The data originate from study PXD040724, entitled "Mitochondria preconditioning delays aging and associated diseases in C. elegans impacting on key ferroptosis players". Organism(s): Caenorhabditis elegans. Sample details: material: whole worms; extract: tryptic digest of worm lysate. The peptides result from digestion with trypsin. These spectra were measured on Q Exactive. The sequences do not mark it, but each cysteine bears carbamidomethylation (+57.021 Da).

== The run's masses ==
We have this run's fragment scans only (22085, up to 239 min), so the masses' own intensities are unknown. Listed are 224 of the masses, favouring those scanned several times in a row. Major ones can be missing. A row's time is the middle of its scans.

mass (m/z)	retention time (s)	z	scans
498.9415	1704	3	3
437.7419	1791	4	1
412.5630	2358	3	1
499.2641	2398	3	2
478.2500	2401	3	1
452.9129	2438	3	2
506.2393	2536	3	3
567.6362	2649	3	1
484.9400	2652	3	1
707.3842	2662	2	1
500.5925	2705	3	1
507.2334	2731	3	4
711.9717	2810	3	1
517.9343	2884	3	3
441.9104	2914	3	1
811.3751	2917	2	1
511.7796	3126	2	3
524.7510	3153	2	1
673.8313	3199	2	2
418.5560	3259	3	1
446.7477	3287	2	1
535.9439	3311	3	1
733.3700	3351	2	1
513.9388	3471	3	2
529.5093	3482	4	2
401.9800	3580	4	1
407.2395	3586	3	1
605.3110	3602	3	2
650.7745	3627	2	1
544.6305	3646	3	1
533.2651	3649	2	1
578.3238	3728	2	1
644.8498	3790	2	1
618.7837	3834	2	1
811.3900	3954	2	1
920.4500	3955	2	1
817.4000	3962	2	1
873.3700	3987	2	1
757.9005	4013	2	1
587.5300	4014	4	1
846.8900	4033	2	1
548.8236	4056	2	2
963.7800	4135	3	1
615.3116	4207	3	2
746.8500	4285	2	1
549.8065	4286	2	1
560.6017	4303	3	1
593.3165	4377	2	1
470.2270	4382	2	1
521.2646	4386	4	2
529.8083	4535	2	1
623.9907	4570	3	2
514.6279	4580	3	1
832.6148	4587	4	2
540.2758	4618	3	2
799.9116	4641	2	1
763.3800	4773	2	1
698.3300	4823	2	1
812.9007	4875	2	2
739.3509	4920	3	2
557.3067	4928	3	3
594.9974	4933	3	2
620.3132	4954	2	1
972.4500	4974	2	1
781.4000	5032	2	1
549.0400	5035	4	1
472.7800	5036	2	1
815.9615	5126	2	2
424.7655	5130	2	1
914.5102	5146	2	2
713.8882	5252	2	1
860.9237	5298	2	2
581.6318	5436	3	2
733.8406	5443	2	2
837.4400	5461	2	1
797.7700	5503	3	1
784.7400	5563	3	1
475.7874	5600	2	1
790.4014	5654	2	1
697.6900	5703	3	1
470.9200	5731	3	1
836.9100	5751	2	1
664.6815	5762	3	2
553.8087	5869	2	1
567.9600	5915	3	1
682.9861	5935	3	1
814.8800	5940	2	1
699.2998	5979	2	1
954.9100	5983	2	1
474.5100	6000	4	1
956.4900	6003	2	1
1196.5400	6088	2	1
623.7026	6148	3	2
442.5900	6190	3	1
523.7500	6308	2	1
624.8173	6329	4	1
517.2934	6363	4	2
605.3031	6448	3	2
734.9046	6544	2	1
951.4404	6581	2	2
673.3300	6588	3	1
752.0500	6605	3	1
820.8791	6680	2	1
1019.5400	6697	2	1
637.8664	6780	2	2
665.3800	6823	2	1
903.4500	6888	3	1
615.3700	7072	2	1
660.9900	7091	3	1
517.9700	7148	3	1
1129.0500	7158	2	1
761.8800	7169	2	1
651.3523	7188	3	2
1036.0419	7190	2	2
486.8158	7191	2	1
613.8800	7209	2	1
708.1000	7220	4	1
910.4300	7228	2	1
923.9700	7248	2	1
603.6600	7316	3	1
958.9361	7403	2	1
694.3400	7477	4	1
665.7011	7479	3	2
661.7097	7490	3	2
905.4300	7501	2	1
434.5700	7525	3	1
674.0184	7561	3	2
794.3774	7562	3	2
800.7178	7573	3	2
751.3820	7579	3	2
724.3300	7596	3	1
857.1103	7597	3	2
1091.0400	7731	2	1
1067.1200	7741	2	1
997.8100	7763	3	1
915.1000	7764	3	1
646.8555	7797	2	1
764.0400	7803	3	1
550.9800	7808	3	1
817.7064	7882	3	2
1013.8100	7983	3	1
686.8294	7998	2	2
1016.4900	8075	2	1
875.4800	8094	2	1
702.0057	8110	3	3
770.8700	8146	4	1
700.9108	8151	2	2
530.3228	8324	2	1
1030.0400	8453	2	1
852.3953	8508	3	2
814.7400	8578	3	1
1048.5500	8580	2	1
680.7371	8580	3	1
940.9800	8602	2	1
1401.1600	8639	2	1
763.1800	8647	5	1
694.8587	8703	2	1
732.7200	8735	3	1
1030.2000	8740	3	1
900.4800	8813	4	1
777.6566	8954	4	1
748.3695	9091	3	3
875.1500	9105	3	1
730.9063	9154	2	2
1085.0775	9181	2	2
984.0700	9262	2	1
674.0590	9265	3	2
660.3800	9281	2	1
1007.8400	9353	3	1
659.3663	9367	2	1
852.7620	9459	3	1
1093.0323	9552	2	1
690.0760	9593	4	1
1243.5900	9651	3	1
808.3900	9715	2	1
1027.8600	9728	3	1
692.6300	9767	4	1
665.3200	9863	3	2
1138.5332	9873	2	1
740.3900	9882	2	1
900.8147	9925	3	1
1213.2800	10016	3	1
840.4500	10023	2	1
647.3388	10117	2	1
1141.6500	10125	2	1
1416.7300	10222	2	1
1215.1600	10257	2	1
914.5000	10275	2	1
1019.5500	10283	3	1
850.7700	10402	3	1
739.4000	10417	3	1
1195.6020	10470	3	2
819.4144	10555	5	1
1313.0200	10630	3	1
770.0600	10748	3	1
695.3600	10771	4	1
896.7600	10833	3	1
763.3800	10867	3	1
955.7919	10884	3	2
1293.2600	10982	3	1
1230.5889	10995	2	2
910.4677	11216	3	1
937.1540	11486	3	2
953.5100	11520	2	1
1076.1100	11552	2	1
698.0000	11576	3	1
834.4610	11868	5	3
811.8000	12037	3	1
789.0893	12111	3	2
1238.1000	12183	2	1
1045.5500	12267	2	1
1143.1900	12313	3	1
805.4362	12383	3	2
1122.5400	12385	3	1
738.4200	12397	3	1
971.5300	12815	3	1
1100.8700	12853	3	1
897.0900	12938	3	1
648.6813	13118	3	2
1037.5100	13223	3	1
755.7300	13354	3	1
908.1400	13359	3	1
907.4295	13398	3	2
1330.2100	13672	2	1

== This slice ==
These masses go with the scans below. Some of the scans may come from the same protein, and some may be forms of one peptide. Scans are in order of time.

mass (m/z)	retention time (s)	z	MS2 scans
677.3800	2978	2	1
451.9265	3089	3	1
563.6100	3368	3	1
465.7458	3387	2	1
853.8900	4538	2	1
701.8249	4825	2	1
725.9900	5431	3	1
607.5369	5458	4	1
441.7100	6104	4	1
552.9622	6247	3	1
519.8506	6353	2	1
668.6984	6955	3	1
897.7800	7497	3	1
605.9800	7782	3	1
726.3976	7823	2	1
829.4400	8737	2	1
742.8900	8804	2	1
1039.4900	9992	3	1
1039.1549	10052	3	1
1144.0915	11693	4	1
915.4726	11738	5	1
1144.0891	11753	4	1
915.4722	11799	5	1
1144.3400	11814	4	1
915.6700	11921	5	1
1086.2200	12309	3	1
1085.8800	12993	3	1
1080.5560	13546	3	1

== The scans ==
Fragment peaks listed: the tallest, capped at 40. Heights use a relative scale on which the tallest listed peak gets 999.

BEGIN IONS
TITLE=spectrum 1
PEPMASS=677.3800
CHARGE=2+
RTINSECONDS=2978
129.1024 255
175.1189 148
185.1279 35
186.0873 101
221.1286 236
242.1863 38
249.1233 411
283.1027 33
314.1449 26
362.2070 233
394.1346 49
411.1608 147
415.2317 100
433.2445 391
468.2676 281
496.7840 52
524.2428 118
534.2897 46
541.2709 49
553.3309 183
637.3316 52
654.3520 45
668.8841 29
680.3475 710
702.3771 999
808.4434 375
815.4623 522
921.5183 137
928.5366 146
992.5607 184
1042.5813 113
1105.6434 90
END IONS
Assignment: TFIAIKPDGVHR, highly likely
Identified fragments: 175.1189 (y1) | 185.1279 (int(IA)) | 221.1286 (a2) | 242.1863 (int(IK)) | 249.1233 (b2) | 362.2070 (b3) | 415.2317 (b4-H2O) | 433.2445 (b4) | 468.2676 (y4) | 496.7840 (y9++) | 553.3309 (y10++) | 680.3475 (y6) | 808.4434 (y7) | 921.5183 (y8) | 992.5607 (y9) | 1042.5813 (b10) | 1105.6434 (y10)

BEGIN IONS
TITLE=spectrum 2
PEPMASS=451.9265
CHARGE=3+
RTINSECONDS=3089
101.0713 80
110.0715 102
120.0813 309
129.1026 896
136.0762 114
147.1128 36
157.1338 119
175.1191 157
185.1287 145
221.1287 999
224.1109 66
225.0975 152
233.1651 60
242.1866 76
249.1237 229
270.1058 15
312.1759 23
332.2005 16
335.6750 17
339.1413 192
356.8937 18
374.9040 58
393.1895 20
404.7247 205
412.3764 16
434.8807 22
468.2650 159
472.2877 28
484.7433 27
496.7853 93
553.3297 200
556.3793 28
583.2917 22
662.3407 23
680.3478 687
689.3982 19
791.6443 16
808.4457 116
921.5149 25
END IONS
Same neutral mass as scan 1, in a different charge state, but 2 min later. The peaks in common include scan 1's b2, y1, y4, y6, y7, y8, y9++ and y10++.
Assignment: TFIAIKPDGVHR, almost certain
Identified fragments: 110.0715 (imm. H) | 120.0813 (imm. F) | 157.1338 (int(IA-CO)) | 175.1191 (y1) | 185.1287 (int(IA)) | 221.1287 (a2) | 242.1866 (int(IK)) | 249.1237 (b2) | 270.1058 (int(PDG)) | 312.1759 (y2) | 404.7247 (y7++) | 468.2650 (y4) | 496.7853 (y9++) | 553.3297 (y10++) | 583.2917 (y5) | 662.3407 (y6-H2O) | 680.3478 (y6) | 808.4457 (y7) | 921.5149 (y8)

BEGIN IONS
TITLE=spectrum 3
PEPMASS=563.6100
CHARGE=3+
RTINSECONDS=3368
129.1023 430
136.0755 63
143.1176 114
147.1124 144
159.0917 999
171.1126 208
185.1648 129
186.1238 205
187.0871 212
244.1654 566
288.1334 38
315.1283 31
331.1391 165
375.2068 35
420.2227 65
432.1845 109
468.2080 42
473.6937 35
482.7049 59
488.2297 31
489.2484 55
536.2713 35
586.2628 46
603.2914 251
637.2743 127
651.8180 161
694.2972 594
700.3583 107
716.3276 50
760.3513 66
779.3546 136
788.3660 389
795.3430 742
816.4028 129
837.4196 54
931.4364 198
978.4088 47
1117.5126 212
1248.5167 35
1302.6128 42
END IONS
Assignment: LGSEGKWDNVNNMPK, almost certain
Identified fragments: 129.1023 (y1-H2O) | 143.1176 (a2) | 147.1124 (y1) | 159.0917 (imm. W) | 171.1126 (b2) | 186.1238 (int(GK)) | 244.1654 (y2) | 375.2068 (y3) | 489.2484 (y4) | 586.2628 (y5-NH3) | 603.2914 (y5) | 651.8180 (y11++) | 716.3276 (y12++) | 779.3546 (y14-H2O++) | 788.3660 (y14++) | 816.4028 (y7) | 931.4364 (y8) | 1117.5126 (y9) | 1302.6128 (y11)
Looks chimeric with: SGWTGGCSWK (2+, m/z 563.24): 331.1391 (b3) | 420.2227 (y3) | 432.1845 (b4) | 637.2743 (y5) | 694.2972 (y6) | 795.3430 (y7)

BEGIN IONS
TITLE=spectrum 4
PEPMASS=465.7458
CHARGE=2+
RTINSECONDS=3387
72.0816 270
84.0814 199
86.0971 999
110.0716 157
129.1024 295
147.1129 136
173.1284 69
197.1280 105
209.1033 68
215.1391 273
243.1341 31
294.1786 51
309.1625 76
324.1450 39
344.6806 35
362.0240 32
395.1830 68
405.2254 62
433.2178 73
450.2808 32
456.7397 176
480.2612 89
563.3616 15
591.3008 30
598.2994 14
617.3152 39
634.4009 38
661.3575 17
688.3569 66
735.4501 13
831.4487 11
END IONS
Assignment: EIAHWFK, almost certain
Identified fragments: 84.0814 (imm. K-NH3) | 86.0971 (imm. L/I) | 110.0716 (imm. H) | 129.1024 (y1-H2O) | 147.1129 (y1) | 209.1033 (int(AH)) | 215.1391 (a2) | 243.1341 (b2) | 294.1786 (y2) | 309.1625 (y4++) | 324.1450 (int(HW)) | 344.6806 (y5++) | 395.1830 (int(AHW)) | 433.2178 (b4-H2O) | 456.7397 (parent-H2O++) | 480.2612 (y3) | 617.3152 (y4) | 688.3569 (y5)

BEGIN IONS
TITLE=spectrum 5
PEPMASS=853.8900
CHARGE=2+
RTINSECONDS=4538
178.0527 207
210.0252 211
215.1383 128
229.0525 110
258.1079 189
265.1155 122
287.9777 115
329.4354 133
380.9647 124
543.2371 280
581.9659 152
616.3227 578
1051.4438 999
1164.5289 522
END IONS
Assignment: DVQEAIGEQMNTESR, about even
Identified fragments: 258.1079 (int(QE)) | 543.2371 (b5) | 1051.4438 (y9) | 1164.5289 (y10)

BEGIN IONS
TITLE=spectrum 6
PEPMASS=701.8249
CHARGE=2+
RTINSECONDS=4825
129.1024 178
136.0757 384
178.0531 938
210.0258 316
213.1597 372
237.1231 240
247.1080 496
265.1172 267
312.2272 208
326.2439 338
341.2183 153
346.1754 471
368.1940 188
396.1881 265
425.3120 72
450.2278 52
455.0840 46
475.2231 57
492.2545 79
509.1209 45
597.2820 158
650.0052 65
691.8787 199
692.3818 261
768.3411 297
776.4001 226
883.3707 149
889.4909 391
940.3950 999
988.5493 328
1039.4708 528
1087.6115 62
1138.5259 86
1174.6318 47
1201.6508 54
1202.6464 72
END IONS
Assignment: YTVVGDGNGFMSR, almost certain
Identified fragments: 136.0757 (imm. Y) | 237.1231 (a2) | 247.1080 (b2-H2O) | 265.1172 (b2) | 346.1754 (b3-H2O) | 597.2820 (y5) | 768.3411 (y7) | 883.3707 (y8) | 940.3950 (y9) | 1039.4708 (y10) | 1138.5259 (y11)

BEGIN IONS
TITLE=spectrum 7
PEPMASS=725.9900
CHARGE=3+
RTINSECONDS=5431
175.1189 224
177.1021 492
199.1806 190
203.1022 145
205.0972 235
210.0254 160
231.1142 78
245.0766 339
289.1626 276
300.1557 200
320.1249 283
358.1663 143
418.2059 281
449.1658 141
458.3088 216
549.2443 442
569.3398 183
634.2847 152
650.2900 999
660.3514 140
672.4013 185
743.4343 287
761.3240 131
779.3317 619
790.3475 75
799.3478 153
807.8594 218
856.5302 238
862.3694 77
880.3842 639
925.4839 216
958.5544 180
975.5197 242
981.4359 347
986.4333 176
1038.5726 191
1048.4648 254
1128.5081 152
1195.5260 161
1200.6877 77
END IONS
Assignment: GFDELGGKDEFTTETMENR, almost certain
Identified fragments: 175.1189 (y1) | 177.1021 (a2) | 203.1022 (int(TT)) | 205.0972 (b2) | 245.0766 (int(DE)) | 289.1626 (y2) | 300.1557 (int(ELG)) | 320.1249 (b3) | 418.2059 (y3) | 449.1658 (b4) | 549.2443 (y4) | 650.2900 (y5) | 761.3240 (y6-H2O) | 779.3317 (y6) | 799.3478 (y14-NH3++) | 807.8594 (y14++) | 862.3694 (y7-H2O) | 880.3842 (y7) | 981.4359 (y8) | 986.4333 (y17++) | 1048.4648 (b10) | 1128.5081 (y9) | 1195.5260 (b11)

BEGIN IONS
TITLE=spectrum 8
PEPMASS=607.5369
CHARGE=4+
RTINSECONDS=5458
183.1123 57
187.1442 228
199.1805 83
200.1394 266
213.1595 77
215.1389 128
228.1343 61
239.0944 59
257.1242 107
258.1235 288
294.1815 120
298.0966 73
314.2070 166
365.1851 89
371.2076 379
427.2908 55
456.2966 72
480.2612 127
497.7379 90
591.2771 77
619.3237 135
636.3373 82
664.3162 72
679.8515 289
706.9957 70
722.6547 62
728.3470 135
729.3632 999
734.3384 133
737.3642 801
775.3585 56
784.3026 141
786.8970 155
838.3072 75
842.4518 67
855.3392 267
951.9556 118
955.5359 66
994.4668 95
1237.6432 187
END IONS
Assignment: NICHGSDAVDSANREIAHWFK, highly likely
Identified fragments: 200.1394 (a2) | 228.1343 (b2) | 294.1815 (y2) | 480.2612 (y3) | 636.3373 (y10++) | 679.8515 (y11++) | 737.3642 (y12++) | 784.3026 (b7) | 786.8970 (y13++) | 838.3072 (b8-NH3) | 855.3392 (b8) | 951.9556 (y17++)

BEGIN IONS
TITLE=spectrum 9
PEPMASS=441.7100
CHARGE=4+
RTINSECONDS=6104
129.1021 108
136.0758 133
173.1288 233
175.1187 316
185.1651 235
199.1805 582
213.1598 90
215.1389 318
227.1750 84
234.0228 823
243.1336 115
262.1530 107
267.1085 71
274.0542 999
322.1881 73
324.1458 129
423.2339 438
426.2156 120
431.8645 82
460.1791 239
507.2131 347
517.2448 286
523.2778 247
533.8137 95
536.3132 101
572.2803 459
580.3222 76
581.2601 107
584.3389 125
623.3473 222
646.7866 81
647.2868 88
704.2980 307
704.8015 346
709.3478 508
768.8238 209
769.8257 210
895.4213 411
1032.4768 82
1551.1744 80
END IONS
Assignment: LLEDMEHWHFYSR as its M+1 isotope, almost certain
Identified fragments: 136.0758 (imm. Y) | 175.1187 (y1) | 199.1805 (a2) | 227.1750 (b2) | 262.1530 (y2) | 572.2803 (y4) | 581.2601 (y8++) | 646.7866 (y9++) | 647.2868 (y9++ 13C) | 704.2980 (y10++) | 704.8015 (y10++ 13C) | 709.3478 (y5) | 768.8238 (y11++) | 895.4213 (y6) | 1032.4768 (y7)

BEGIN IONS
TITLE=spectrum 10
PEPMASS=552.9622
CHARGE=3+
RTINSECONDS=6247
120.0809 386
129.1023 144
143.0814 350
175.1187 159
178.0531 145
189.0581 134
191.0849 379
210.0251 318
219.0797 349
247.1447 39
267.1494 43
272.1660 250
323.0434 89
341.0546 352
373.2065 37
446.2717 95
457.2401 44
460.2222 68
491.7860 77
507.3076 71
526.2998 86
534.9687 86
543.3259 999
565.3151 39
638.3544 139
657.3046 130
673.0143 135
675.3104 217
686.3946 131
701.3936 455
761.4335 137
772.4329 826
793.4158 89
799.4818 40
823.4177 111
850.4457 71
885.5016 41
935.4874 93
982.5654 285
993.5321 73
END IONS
Assignment: SMLGATNPLASAPGTIR, almost certain
Identified fragments: 175.1187 (y1) | 191.0849 (a2) | 219.0797 (b2) | 272.1660 (y5++) | 446.2717 (y4) | 460.2222 (b5) | 491.7860 (y10++) | 526.2998 (y5-NH3) | 543.3259 (y5) | 657.3046 (b7-H2O) | 675.3104 (b7) | 701.3936 (y7) | 772.4329 (y8) | 982.5654 (y10)

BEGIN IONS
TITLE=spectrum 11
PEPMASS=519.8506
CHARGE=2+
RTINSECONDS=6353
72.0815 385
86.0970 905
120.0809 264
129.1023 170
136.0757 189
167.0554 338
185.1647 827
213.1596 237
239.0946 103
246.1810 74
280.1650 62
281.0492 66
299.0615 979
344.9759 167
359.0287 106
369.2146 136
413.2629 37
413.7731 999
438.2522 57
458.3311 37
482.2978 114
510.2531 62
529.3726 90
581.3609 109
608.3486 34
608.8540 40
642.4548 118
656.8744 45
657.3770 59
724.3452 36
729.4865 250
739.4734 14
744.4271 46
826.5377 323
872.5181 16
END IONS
Assignment: VIPSIAIVVK, almost certain
Identified fragments: 72.0815 (imm. V) | 86.0970 (imm. L/I) | 129.1023 (y1-H2O) | 185.1647 (a2) | 213.1596 (b2) | 246.1810 (y2) | 369.2146 (int(PSIA)) | 413.7731 (y8++) | 458.3311 (y4) | 482.2978 (int(PSIAI)) | 529.3726 (y5) | 581.3609 (b6) | 642.4548 (y6) | 729.4865 (y7) | 826.5377 (y8)

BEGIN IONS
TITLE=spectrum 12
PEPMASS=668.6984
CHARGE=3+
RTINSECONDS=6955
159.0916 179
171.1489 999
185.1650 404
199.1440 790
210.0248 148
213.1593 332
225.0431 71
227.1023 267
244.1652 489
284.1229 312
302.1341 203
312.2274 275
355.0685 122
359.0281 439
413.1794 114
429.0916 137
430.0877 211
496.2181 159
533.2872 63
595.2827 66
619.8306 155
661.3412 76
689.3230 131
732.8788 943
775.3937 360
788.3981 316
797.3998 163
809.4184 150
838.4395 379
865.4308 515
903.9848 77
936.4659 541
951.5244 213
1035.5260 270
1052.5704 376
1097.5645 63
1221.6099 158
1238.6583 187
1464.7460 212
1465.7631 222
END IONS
Assignment: VVLVEPEWTITENHLPK, almost certain
Identified fragments: 159.0916 (imm. W) | 171.1489 (a2) | 185.1650 (int(VL-CO)) | 199.1440 (b2) | 213.1593 (int(VL)) | 227.1023 (int(EP)) | 244.1652 (y2) | 312.2274 (b3) | 413.1794 (int(PEW)) | 619.8306 (y10++) | 732.8788 (y12++) | 788.3981 (y13-H2O++) | 797.3998 (y13++) | 838.4395 (y7) | 951.5244 (y8) | 1052.5704 (y9) | 1238.6583 (y10) | 1464.7460 (y12)

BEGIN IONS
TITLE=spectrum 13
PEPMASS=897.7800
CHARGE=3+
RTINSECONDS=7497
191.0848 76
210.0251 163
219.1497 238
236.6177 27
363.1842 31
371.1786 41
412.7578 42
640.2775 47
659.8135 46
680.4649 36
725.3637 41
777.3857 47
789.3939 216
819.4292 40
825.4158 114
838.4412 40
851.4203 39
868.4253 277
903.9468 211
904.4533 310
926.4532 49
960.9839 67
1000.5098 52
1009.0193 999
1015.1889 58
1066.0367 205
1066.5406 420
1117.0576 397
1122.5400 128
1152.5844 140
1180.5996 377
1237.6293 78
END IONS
Assignment: SMLGATNPLASAPGTIRGDFCIQTGR, about even
Identified fragments: 191.0848 (a2) | 371.1786 (b4-H2O) | 789.3939 (y14++) | 868.4253 (y16++) | 903.9468 (y17++) | 904.4533 (y17++ 13C) | 1000.5098 (y19-NH3++) | 1009.0193 (y19++) | 1066.0367 (y20++) | 1066.5406 (y20++ 13C) | 1180.5996 (y23++)

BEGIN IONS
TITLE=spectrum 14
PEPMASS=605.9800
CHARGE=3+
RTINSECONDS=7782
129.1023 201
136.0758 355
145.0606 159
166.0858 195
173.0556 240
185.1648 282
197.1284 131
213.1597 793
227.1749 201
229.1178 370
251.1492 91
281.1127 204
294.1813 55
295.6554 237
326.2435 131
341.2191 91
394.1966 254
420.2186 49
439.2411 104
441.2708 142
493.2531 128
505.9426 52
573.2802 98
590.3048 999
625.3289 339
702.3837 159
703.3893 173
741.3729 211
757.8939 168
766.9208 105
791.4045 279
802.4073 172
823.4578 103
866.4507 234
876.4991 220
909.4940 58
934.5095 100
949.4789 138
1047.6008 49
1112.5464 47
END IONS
Assignment: SDKVVCLFYLPGNFR as its M+1 isotope, highly likely
Identified fragments: 136.0758 (imm. Y) | 166.0858 (b3++) | 295.6554 (y5++) | 493.2531 (y4) | 573.2802 (y5-NH3) | 590.3048 (y5) | 703.3893 (y6) | 802.4073 (b7) | 866.4507 (y7) | 949.4789 (b8) | 1112.5464 (b9)

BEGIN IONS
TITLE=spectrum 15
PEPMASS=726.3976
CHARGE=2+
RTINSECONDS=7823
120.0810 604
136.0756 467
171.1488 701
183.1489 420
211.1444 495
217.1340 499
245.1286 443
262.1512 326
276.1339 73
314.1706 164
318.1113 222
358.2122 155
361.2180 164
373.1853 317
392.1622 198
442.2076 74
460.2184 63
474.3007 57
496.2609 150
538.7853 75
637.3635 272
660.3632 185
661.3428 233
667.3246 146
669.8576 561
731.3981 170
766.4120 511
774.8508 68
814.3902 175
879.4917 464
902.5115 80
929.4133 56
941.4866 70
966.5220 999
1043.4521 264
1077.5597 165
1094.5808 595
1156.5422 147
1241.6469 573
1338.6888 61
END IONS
Assignment: LPFQSIEYLSVR, almost certain
Identified fragments: 120.0810 (imm. F) | 136.0756 (imm. Y) | 183.1489 (a2) | 211.1444 (b2) | 217.1340 (int(PF-CO)) | 245.1286 (int(PF)) | 276.1339 (int(FQ)) | 358.2122 (b3) | 361.2180 (y3) | 373.1853 (int(PFQ)) | 460.2184 (int(PFQS)) | 474.3007 (y4) | 538.7853 (y9-H2O++) | 637.3635 (y5) | 661.3428 (y11-NH3++) | 669.8576 (y11++) | 766.4120 (y6) | 879.4917 (y7) | 966.5220 (y8) | 1077.5597 (y9-NH3) | 1094.5808 (y9) | 1241.6469 (y10) | 1338.6888 (y11)

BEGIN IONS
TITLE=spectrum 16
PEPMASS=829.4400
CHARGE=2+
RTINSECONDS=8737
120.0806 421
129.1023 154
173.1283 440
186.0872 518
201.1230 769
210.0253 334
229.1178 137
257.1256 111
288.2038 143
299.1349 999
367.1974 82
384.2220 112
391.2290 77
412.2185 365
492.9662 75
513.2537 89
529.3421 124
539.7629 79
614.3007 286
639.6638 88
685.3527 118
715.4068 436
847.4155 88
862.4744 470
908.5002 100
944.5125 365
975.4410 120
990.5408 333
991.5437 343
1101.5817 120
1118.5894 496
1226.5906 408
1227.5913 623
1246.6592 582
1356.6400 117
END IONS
Assignment: (+42.01)-AANIQQQFGEQLLR, almost certain
Identified fragments: 120.0806 (imm. F) | 186.0872 (int(AN)) | 257.1256 (int(QQ)) | 288.2038 (y2) | 299.1349 (b3) | 384.2220 (a4) | 412.2185 (b4) | 529.3421 (y4) | 715.4068 (y6) | 862.4744 (y7) | 990.5408 (y8) | 991.5437 (y8 13C) | 1101.5817 (y9-NH3) | 1118.5894 (y9) | 1246.6592 (y10)

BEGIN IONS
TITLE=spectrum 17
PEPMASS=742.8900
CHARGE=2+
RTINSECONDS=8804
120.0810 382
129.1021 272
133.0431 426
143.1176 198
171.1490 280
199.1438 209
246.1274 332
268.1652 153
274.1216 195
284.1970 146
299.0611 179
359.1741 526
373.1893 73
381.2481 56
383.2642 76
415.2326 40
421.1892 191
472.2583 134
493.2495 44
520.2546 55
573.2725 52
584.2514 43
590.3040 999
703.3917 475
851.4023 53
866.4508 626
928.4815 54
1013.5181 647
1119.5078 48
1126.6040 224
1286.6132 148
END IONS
Assignment: VVCLFYLPGNFR, almost certain
Identified fragments: 120.0810 (imm. F) | 133.0431 (imm. C(cam)) | 171.1490 (a2) | 199.1438 (b2) | 246.1274 (int(CL-CO)) | 268.1652 (int(LPG)) | 274.1216 (int(CL)) | 359.1741 (b3) | 373.1893 (int(VCL)) | 421.1892 (int(CLF)) | 472.2583 (b4) | 493.2495 (y4) | 520.2546 (int(VCLF)) | 573.2725 (y5-NH3) | 584.2514 (int(CLFY)) | 590.3040 (y5) | 703.3917 (y6) | 866.4508 (y7) | 1013.5181 (y8) | 1126.6040 (y9)

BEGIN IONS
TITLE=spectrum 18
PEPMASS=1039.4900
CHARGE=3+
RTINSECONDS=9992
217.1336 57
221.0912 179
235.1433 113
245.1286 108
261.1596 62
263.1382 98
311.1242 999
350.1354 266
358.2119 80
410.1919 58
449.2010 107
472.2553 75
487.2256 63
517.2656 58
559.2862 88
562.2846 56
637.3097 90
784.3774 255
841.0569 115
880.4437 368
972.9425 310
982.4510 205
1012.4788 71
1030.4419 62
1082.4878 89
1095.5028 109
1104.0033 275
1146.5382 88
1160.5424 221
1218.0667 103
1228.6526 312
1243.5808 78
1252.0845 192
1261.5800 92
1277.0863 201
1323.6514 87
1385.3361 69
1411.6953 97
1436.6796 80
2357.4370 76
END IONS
Assignment: EIAHWFKQEEIN(+0.98)DYASPFINSWVYE, more likely than not or EIAHWFKQEEINDYASPFINSWVYE as its M+1 isotope, less likely
The 1 Da shift has two readings: isotope or deamidation.
Identified fragments (first sequence): 217.1336 (int(PF-CO)) | 235.1433 (int(VY-CO)) | 245.1286 (int(PF)) | 261.1596 (int(FI)) | 263.1382 (int(VY)) | 311.1242 (y2) | 350.1354 (int(DYA)) | 358.2119 (int(PFI)) | 410.1919 (y3) | 472.2553 (int(PFIN)) | 559.2862 (int(PFINS)) | 637.3097 (b5) | 784.3774 (b6) | 972.9425 (b16-H2O++) | 1095.5028 (b18-NH3++) | 1104.0033 (b18++) | 1160.5424 (b19++) | 1252.0845 (b21-H2O++) | 1411.6953 (b11)

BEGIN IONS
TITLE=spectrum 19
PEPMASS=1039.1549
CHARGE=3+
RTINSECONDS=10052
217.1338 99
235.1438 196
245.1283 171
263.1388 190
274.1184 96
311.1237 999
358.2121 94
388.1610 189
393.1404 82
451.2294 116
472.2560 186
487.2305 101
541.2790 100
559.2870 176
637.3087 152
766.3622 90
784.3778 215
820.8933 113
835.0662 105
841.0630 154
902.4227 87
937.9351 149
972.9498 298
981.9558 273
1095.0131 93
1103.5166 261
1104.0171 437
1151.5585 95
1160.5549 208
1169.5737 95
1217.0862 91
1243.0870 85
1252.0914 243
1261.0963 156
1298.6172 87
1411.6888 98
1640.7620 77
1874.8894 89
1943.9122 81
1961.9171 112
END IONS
Assignment: EIAHWFKQEEINDYASPFINSWVYE, almost certain
Identified fragments: 217.1338 (int(PF-CO)) | 235.1438 (int(VY-CO)) | 245.1283 (int(PF)) | 263.1388 (int(VY)) | 274.1184 (int(SW)) | 311.1237 (y2) | 358.2121 (int(PFI)) | 388.1610 (int(NSW)) | 393.1404 (int(NDY)) | 451.2294 (b4) | 472.2560 (int(PFIN)) | 487.2305 (int(NSWV)) | 559.2870 (int(PFINS)) | 637.3087 (b5) | 766.3622 (b6-H2O) | 784.3778 (b6) | 820.8933 (b13++) | 902.4227 (b14++) | 937.9351 (b15++) | 972.9498 (b16-NH3++) | 1095.0131 (b18-NH3++) | 1103.5166 (b18++) | 1104.0171 (b18++ 13C) | 1151.5585 (b9-H2O) | 1169.5737 (b9) | 1217.0862 (b20++) | 1252.0914 (b21-NH3++) | 1298.6172 (b10) | 1411.6888 (b11) | 1640.7620 (b13) | 1874.8894 (b15) | 1943.9122 (b16-H2O) | 1961.9171 (b16)

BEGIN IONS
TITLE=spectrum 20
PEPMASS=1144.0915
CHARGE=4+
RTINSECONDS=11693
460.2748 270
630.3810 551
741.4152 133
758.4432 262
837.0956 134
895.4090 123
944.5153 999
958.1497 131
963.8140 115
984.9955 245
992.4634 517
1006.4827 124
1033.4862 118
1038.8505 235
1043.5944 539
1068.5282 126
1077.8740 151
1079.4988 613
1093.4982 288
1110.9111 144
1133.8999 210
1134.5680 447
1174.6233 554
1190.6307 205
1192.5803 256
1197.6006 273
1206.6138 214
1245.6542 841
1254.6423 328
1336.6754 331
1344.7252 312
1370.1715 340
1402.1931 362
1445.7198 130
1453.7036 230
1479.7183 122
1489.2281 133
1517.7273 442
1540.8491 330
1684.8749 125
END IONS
Assignment: AHLEVHYQDLKDKPFFPSLIEYMSSGPVVAMVWQGLDVVK, highly likely
Identified fragments: 460.2748 (y4) | 630.3810 (y6) | 741.4152 (y7-NH3) | 758.4432 (y7) | 944.5153 (y8) | 963.8140 (b24+++) | 984.9955 (b16++) | 1043.5944 (y9) | 1068.5282 (b18-NH3++) | 1093.4982 (b9) | 1133.8999 (b30+++) | 1174.6233 (y10) | 1245.6542 (y11) | 1254.6423 (b21++) | 1344.7252 (y12) | 1479.7183 (b25-H2O++) | 1540.8491 (y14)

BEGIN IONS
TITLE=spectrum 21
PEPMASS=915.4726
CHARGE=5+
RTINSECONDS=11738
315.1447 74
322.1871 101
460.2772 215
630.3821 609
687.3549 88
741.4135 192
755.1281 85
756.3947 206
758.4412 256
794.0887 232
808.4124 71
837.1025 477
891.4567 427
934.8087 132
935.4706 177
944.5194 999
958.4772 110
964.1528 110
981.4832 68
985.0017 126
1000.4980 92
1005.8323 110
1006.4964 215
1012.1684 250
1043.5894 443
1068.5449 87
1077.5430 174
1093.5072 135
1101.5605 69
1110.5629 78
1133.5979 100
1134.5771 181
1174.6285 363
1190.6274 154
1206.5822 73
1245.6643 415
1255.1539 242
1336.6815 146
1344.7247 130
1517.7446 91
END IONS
The same neutral mass as scan 20, at another charge. The peaks in common include that scan's y4, y6, y7, y8, y9, y10, y11 and y12.
Assignment: AHLEVHYQDLKDKPFFPSLIEYMSSGPVVAMVWQGLDVVK, highly likely
Identified fragments: 315.1447 (int(WQ)) | 322.1871 (b3) | 460.2772 (y4) | 630.3821 (y6) | 687.3549 (b6) | 741.4135 (y7-NH3) | 758.4412 (y7) | 934.8087 (b23+++) | 944.5194 (y8) | 985.0017 (b16++) | 1043.5894 (y9) | 1093.5072 (b9) | 1174.6285 (y10) | 1206.5822 (b10) | 1245.6643 (y11) | 1344.7247 (y12)

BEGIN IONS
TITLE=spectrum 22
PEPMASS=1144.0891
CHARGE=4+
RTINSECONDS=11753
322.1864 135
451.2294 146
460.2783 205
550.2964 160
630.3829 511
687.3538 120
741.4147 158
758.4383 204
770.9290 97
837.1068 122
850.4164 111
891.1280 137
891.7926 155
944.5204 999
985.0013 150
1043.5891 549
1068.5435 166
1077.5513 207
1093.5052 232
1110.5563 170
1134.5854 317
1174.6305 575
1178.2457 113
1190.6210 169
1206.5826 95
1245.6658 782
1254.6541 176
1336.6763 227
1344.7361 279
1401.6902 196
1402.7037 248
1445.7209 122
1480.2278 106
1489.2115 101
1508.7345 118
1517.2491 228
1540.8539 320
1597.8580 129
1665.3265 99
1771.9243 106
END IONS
Same neutral mass as scan 21, in a different charge state and at about the same time. Recurring here: scan 21's y4, y6, y7, y8, y9, y10, y11 and y12.
Assignment: AHLEVHYQDLKDKPFFPSLIEYMSSGPVVAMVWQGLDVVK, almost certain
Identified fragments: 322.1864 (b3) | 451.2294 (b4) | 460.2783 (y4) | 550.2964 (b5) | 630.3829 (y6) | 687.3538 (b6) | 741.4147 (y7-NH3) | 758.4383 (y7) | 770.9290 (y14++) | 850.4164 (b7) | 891.1280 (b22+++) | 944.5204 (y8) | 985.0013 (b16++) | 1043.5891 (y9) | 1068.5435 (b18-NH3++) | 1093.5052 (b9) | 1174.6305 (y10) | 1206.5826 (b10) | 1245.6658 (y11) | 1254.6541 (b21++) | 1344.7361 (y12) | 1401.6902 (b23++) | 1480.2278 (b25-NH3++) | 1508.7345 (b26-NH3++) | 1517.2491 (b26++) | 1540.8539 (y14) | 1597.8580 (y15) | 1771.9243 (y17)

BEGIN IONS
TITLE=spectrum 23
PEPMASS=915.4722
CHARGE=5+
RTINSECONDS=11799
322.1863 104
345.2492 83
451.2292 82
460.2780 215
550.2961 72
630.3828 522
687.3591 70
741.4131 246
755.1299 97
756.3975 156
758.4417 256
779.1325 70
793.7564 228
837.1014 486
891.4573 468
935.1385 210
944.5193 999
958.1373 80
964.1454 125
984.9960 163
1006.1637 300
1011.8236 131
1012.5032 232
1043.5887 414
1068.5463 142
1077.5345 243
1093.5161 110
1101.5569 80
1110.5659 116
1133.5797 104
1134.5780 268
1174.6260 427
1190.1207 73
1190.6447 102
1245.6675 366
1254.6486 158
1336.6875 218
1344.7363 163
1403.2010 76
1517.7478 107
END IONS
Same precursor as scan 21. Recurring here: scan 21's y4, y6, y7, y8, y9, y10, y11 and y12.
Assignment: AHLEVHYQDLKDKPFFPSLIEYMSSGPVVAMVWQGLDVVK, highly likely
Identified fragments: 322.1863 (b3) | 345.2492 (y3) | 451.2292 (b4) | 460.2780 (y4) | 550.2961 (b5) | 630.3828 (y6) | 687.3591 (b6) | 741.4131 (y7-NH3) | 758.4417 (y7) | 793.7564 (b20+++) | 944.5193 (y8) | 984.9960 (b16++) | 1011.8236 (b26+++) | 1043.5887 (y9) | 1068.5463 (b18-NH3++) | 1093.5161 (b9) | 1133.5797 (b19++) | 1174.6260 (y10) | 1190.1207 (b20++) | 1245.6675 (y11) | 1254.6486 (b21++) | 1344.7363 (y12)

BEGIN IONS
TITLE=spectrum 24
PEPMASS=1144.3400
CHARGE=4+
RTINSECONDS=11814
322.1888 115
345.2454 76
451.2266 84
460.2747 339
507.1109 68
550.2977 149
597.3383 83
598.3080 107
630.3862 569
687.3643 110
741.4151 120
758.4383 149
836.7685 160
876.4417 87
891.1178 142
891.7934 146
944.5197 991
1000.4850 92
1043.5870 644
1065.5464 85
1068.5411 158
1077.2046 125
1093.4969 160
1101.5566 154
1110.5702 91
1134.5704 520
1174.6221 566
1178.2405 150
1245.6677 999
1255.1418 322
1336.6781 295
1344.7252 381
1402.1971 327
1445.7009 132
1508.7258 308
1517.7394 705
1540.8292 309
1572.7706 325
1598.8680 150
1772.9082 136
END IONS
Assignment: AHLEVHYQ(+0.98)DLKDKPFFPSLIEYMSSGPVVAMVWQGLDVVK, about even
Identified fragments: 322.1888 (b3) | 345.2454 (y3) | 451.2266 (b4) | 460.2747 (y4) | 550.2977 (b5) | 597.3383 (int(PVVAMV)) | 630.3862 (y6) | 687.3643 (b6) | 741.4151 (y7-NH3) | 758.4383 (y7) | 944.5197 (y8) | 1043.5870 (y9) | 1068.5411 (b18-H2O++) | 1110.5702 (b29+++) | 1174.6221 (y10) | 1245.6677 (y11) | 1255.1418 (b21++) | 1336.6781 (b22++) | 1344.7252 (y12) | 1402.1971 (b23++) | 1445.7009 (b24++) | 1508.7258 (b26-H2O++) | 1517.7394 (b26++) | 1540.8292 (y14)

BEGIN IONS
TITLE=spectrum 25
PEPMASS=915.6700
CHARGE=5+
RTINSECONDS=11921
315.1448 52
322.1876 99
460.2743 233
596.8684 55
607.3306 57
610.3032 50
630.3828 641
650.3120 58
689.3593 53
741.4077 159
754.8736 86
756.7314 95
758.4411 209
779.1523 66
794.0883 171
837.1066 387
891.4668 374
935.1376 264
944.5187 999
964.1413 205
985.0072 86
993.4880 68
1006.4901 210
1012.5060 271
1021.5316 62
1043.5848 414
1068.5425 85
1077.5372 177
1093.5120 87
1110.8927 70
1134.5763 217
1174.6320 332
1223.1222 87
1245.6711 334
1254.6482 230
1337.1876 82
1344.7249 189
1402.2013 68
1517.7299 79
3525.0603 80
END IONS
Assignment: AHLEVHYQDLKDKPFFPSLIEYMSSGPVVAMVWQGLDVVK as its M+1 isotope, about even or AHLEVHYQ(+0.98)DLKDKPFFPSLIEYMSSGPVVAMVWQGLDVVK, less likely
The 1 Da shift has two readings: isotope or deamidation.
Identified fragments (first sequence): 315.1448 (int(WQ)) | 322.1876 (b3) | 460.2743 (y4) | 630.3828 (y6) | 689.3593 (b17+++) | 741.4077 (y7-NH3) | 758.4411 (y7) | 944.5187 (y8) | 985.0072 (b16++) | 1043.5848 (y9) | 1068.5425 (b18-NH3++) | 1093.5120 (b9) | 1174.6320 (y10) | 1245.6711 (y11) | 1254.6482 (b21++) | 1344.7249 (y12)

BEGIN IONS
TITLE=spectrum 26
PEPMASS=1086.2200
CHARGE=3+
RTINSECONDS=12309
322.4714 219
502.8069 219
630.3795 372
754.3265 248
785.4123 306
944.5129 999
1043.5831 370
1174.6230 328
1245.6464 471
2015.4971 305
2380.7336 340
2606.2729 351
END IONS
Assignment: DKPFFPSLIEYM(+15.99)SSGPVVAMVWQGLDVVK as its M+1 isotope, about even
Identified fragments: 630.3795 (y6) | 944.5129 (y8) | 1043.5831 (y9) | 1174.6230 (b10) | 1245.6464 (y11)

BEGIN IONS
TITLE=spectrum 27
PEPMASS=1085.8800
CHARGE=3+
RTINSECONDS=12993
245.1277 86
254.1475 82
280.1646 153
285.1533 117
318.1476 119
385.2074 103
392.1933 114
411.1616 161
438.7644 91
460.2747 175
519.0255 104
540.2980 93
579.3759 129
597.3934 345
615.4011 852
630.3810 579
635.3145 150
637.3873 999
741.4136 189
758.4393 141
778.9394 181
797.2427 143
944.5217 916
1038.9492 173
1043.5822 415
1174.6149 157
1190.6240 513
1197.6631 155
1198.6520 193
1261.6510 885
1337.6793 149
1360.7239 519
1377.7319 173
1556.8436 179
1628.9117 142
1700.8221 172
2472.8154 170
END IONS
Against scan 23, this peptide measures about 1317.71 Da lighter. Shared peaks include scan 23's y4, y6, y7, y8 and y9.
Assignment: DKPFFPSLIEYMSSGPVVAM(+15.99)VWQGLDVVK, highly likely
Identified fragments: 245.1277 (int(PF)) | 254.1475 (int(GPV)) | 318.1476 (int(VAM(+15.99))) | 385.2074 (int(GLDV)) | 392.1933 (int(PFF)) | 460.2747 (y4) | 540.2980 (int(PSLIE)) | 630.3810 (y6) | 635.3145 (b5) | 741.4136 (y7-NH3) | 758.4393 (y7) | 778.9394 (y14++) | 944.5217 (y8) | 1043.5822 (y9) | 1174.6149 (b10) | 1190.6240 (y10) | 1197.6631 (y11-CH4SO) | 1261.6510 (y11) | 1337.6793 (b11) | 1360.7239 (y12) | 1556.8436 (y14)

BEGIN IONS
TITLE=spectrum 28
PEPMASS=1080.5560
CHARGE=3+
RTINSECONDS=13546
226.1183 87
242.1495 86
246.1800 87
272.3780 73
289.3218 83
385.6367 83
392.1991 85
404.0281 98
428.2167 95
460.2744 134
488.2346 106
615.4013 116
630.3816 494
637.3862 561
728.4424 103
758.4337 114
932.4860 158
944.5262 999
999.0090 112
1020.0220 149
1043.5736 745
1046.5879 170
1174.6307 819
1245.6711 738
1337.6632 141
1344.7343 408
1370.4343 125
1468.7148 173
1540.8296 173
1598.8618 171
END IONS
Relative to scan 27, this peptide measures about 15.97 Da lighter. Shared peaks include scan 27's b10, b11, y4, y6, y7, y8 and y9. Shifted by that mass: scan 27's y11 to 1245.6711, y12 to 1344.7343.
Assignment: DKPFFPSLIEYMSSGPVVAMVWQGLDVVK, highly likely
Identified fragments: 226.1183 (b2-H2O) | 246.1800 (y2) | 392.1991 (int(PFF)) | 460.2744 (y4) | 488.2346 (int(AMVW)) | 630.3816 (y6) | 758.4337 (y7) | 932.4860 (b8) | 944.5262 (y8) | 1043.5736 (y9) | 1174.6307 (b10) | 1245.6711 (y11) | 1337.6632 (b11) | 1344.7343 (y12) | 1468.7148 (b12) | 1540.8296 (y14)

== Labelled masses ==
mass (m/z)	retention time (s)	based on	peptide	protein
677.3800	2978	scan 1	TFIAIKPDGVHR	ndk-1
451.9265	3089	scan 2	TFIAIKPDGVHR	ndk-1
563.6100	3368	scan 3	LGSEGKWDNVNNMPK	lpd-9
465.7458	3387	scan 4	EIAHWFK	ndk-1
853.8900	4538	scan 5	DVQEAIGEQMNTESR (uncertain)	CHK kinase-like domain-containing protein (Q9XUP2), if the peptide is right
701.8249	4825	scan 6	YTVVGDGNGFMSR	CHK kinase-like domain-containing protein (Q9XUP2)
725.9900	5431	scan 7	GFDELGGKDEFTTETMENR	txdc-9
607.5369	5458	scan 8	NICHGSDAVDSANREIAHWFK	ndk-1
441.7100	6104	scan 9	LLEDMEHWHFYSR as its M+1 isotope	CHK kinase-like domain-containing protein (Q9XUP2)
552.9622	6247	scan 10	SMLGATNPLASAPGTIR	ndk-1
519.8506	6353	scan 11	VIPSIAIVVK	txdc-9
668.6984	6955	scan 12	VVLVEPEWTITENHLPK	CHK kinase-like domain-containing protein (Q9XUP2)
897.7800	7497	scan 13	SMLGATNPLASAPGTIRGDFCIQTGR (uncertain)	ndk-1, if the peptide is right
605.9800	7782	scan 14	SDKVVCLFYLPGNFR as its M+1 isotope	txdc-9
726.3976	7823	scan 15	LPFQSIEYLSVR	lec-4
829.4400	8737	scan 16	(+42.01)-AANIQQQFGEQLLR	txdc-9
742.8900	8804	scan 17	VVCLFYLPGNFR	txdc-9
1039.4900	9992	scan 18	EIAHWFKQEEIN(+0.98)DYASPFINSWVYE (uncertain)	ndk-1
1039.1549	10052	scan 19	EIAHWFKQEEINDYASPFINSWVYE	ndk-1
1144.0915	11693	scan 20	AHLEVHYQDLKDKPFFPSLIEYMSSGPVVAMVWQGLDVVK	ndk-1
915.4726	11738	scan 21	AHLEVHYQDLKDKPFFPSLIEYMSSGPVVAMVWQGLDVVK	ndk-1
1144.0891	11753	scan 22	AHLEVHYQDLKDKPFFPSLIEYMSSGPVVAMVWQGLDVVK	ndk-1
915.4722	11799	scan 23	AHLEVHYQDLKDKPFFPSLIEYMSSGPVVAMVWQGLDVVK	ndk-1
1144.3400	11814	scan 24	AHLEVHYQ(+0.98)DLKDKPFFPSLIEYMSSGPVVAMVWQGLDVVK (only a guess)	ndk-1, if the peptide is right
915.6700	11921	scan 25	AHLEVHYQDLKDKPFFPSLIEYMSSGPVVAMVWQGLDVVK as its M+1 isotope (only a guess)	ndk-1, if the peptide is right
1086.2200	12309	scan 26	DKPFFPSLIEYM(+15.99)SSGPVVAMVWQGLDVVK as its M+1 isotope (uncertain)	ndk-1, if the peptide is right
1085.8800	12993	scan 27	DKPFFPSLIEYMSSGPVVAM(+15.99)VWQGLDVVK	ndk-1
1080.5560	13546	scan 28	DKPFFPSLIEYMSSGPVVAMVWQGLDVVK	ndk-1

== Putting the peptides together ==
- Scans 1, 2, 4, 8, 10, 18, 19, 20, 21, 22, 23, 27 and 28: 7 peptides of Nucleoside diphosphate kinase (ndk-1, Q93576). These scans cover residues 7-18, 46-85, 89-105 and 115-153 of its 153 residues. Scans 13, 24, 25 and 26 may belong here too.
- Scans 6, 9 and 12: 3 peptides of CHK kinase-like domain-containing protein (CELE_T16G1.6, Q9XUP2). These scans cover residues 45-74 and 406-418 of its 431 residues. Scan 5 may belong here too.
- Scans 7, 11, 14, 16 and 17: 5 peptides of Thioredoxin domain-containing protein 9 (txdc-9, Q11183). These scans cover residues 2-15, 84-98, 137-146 and 155-173 of its 208 residues.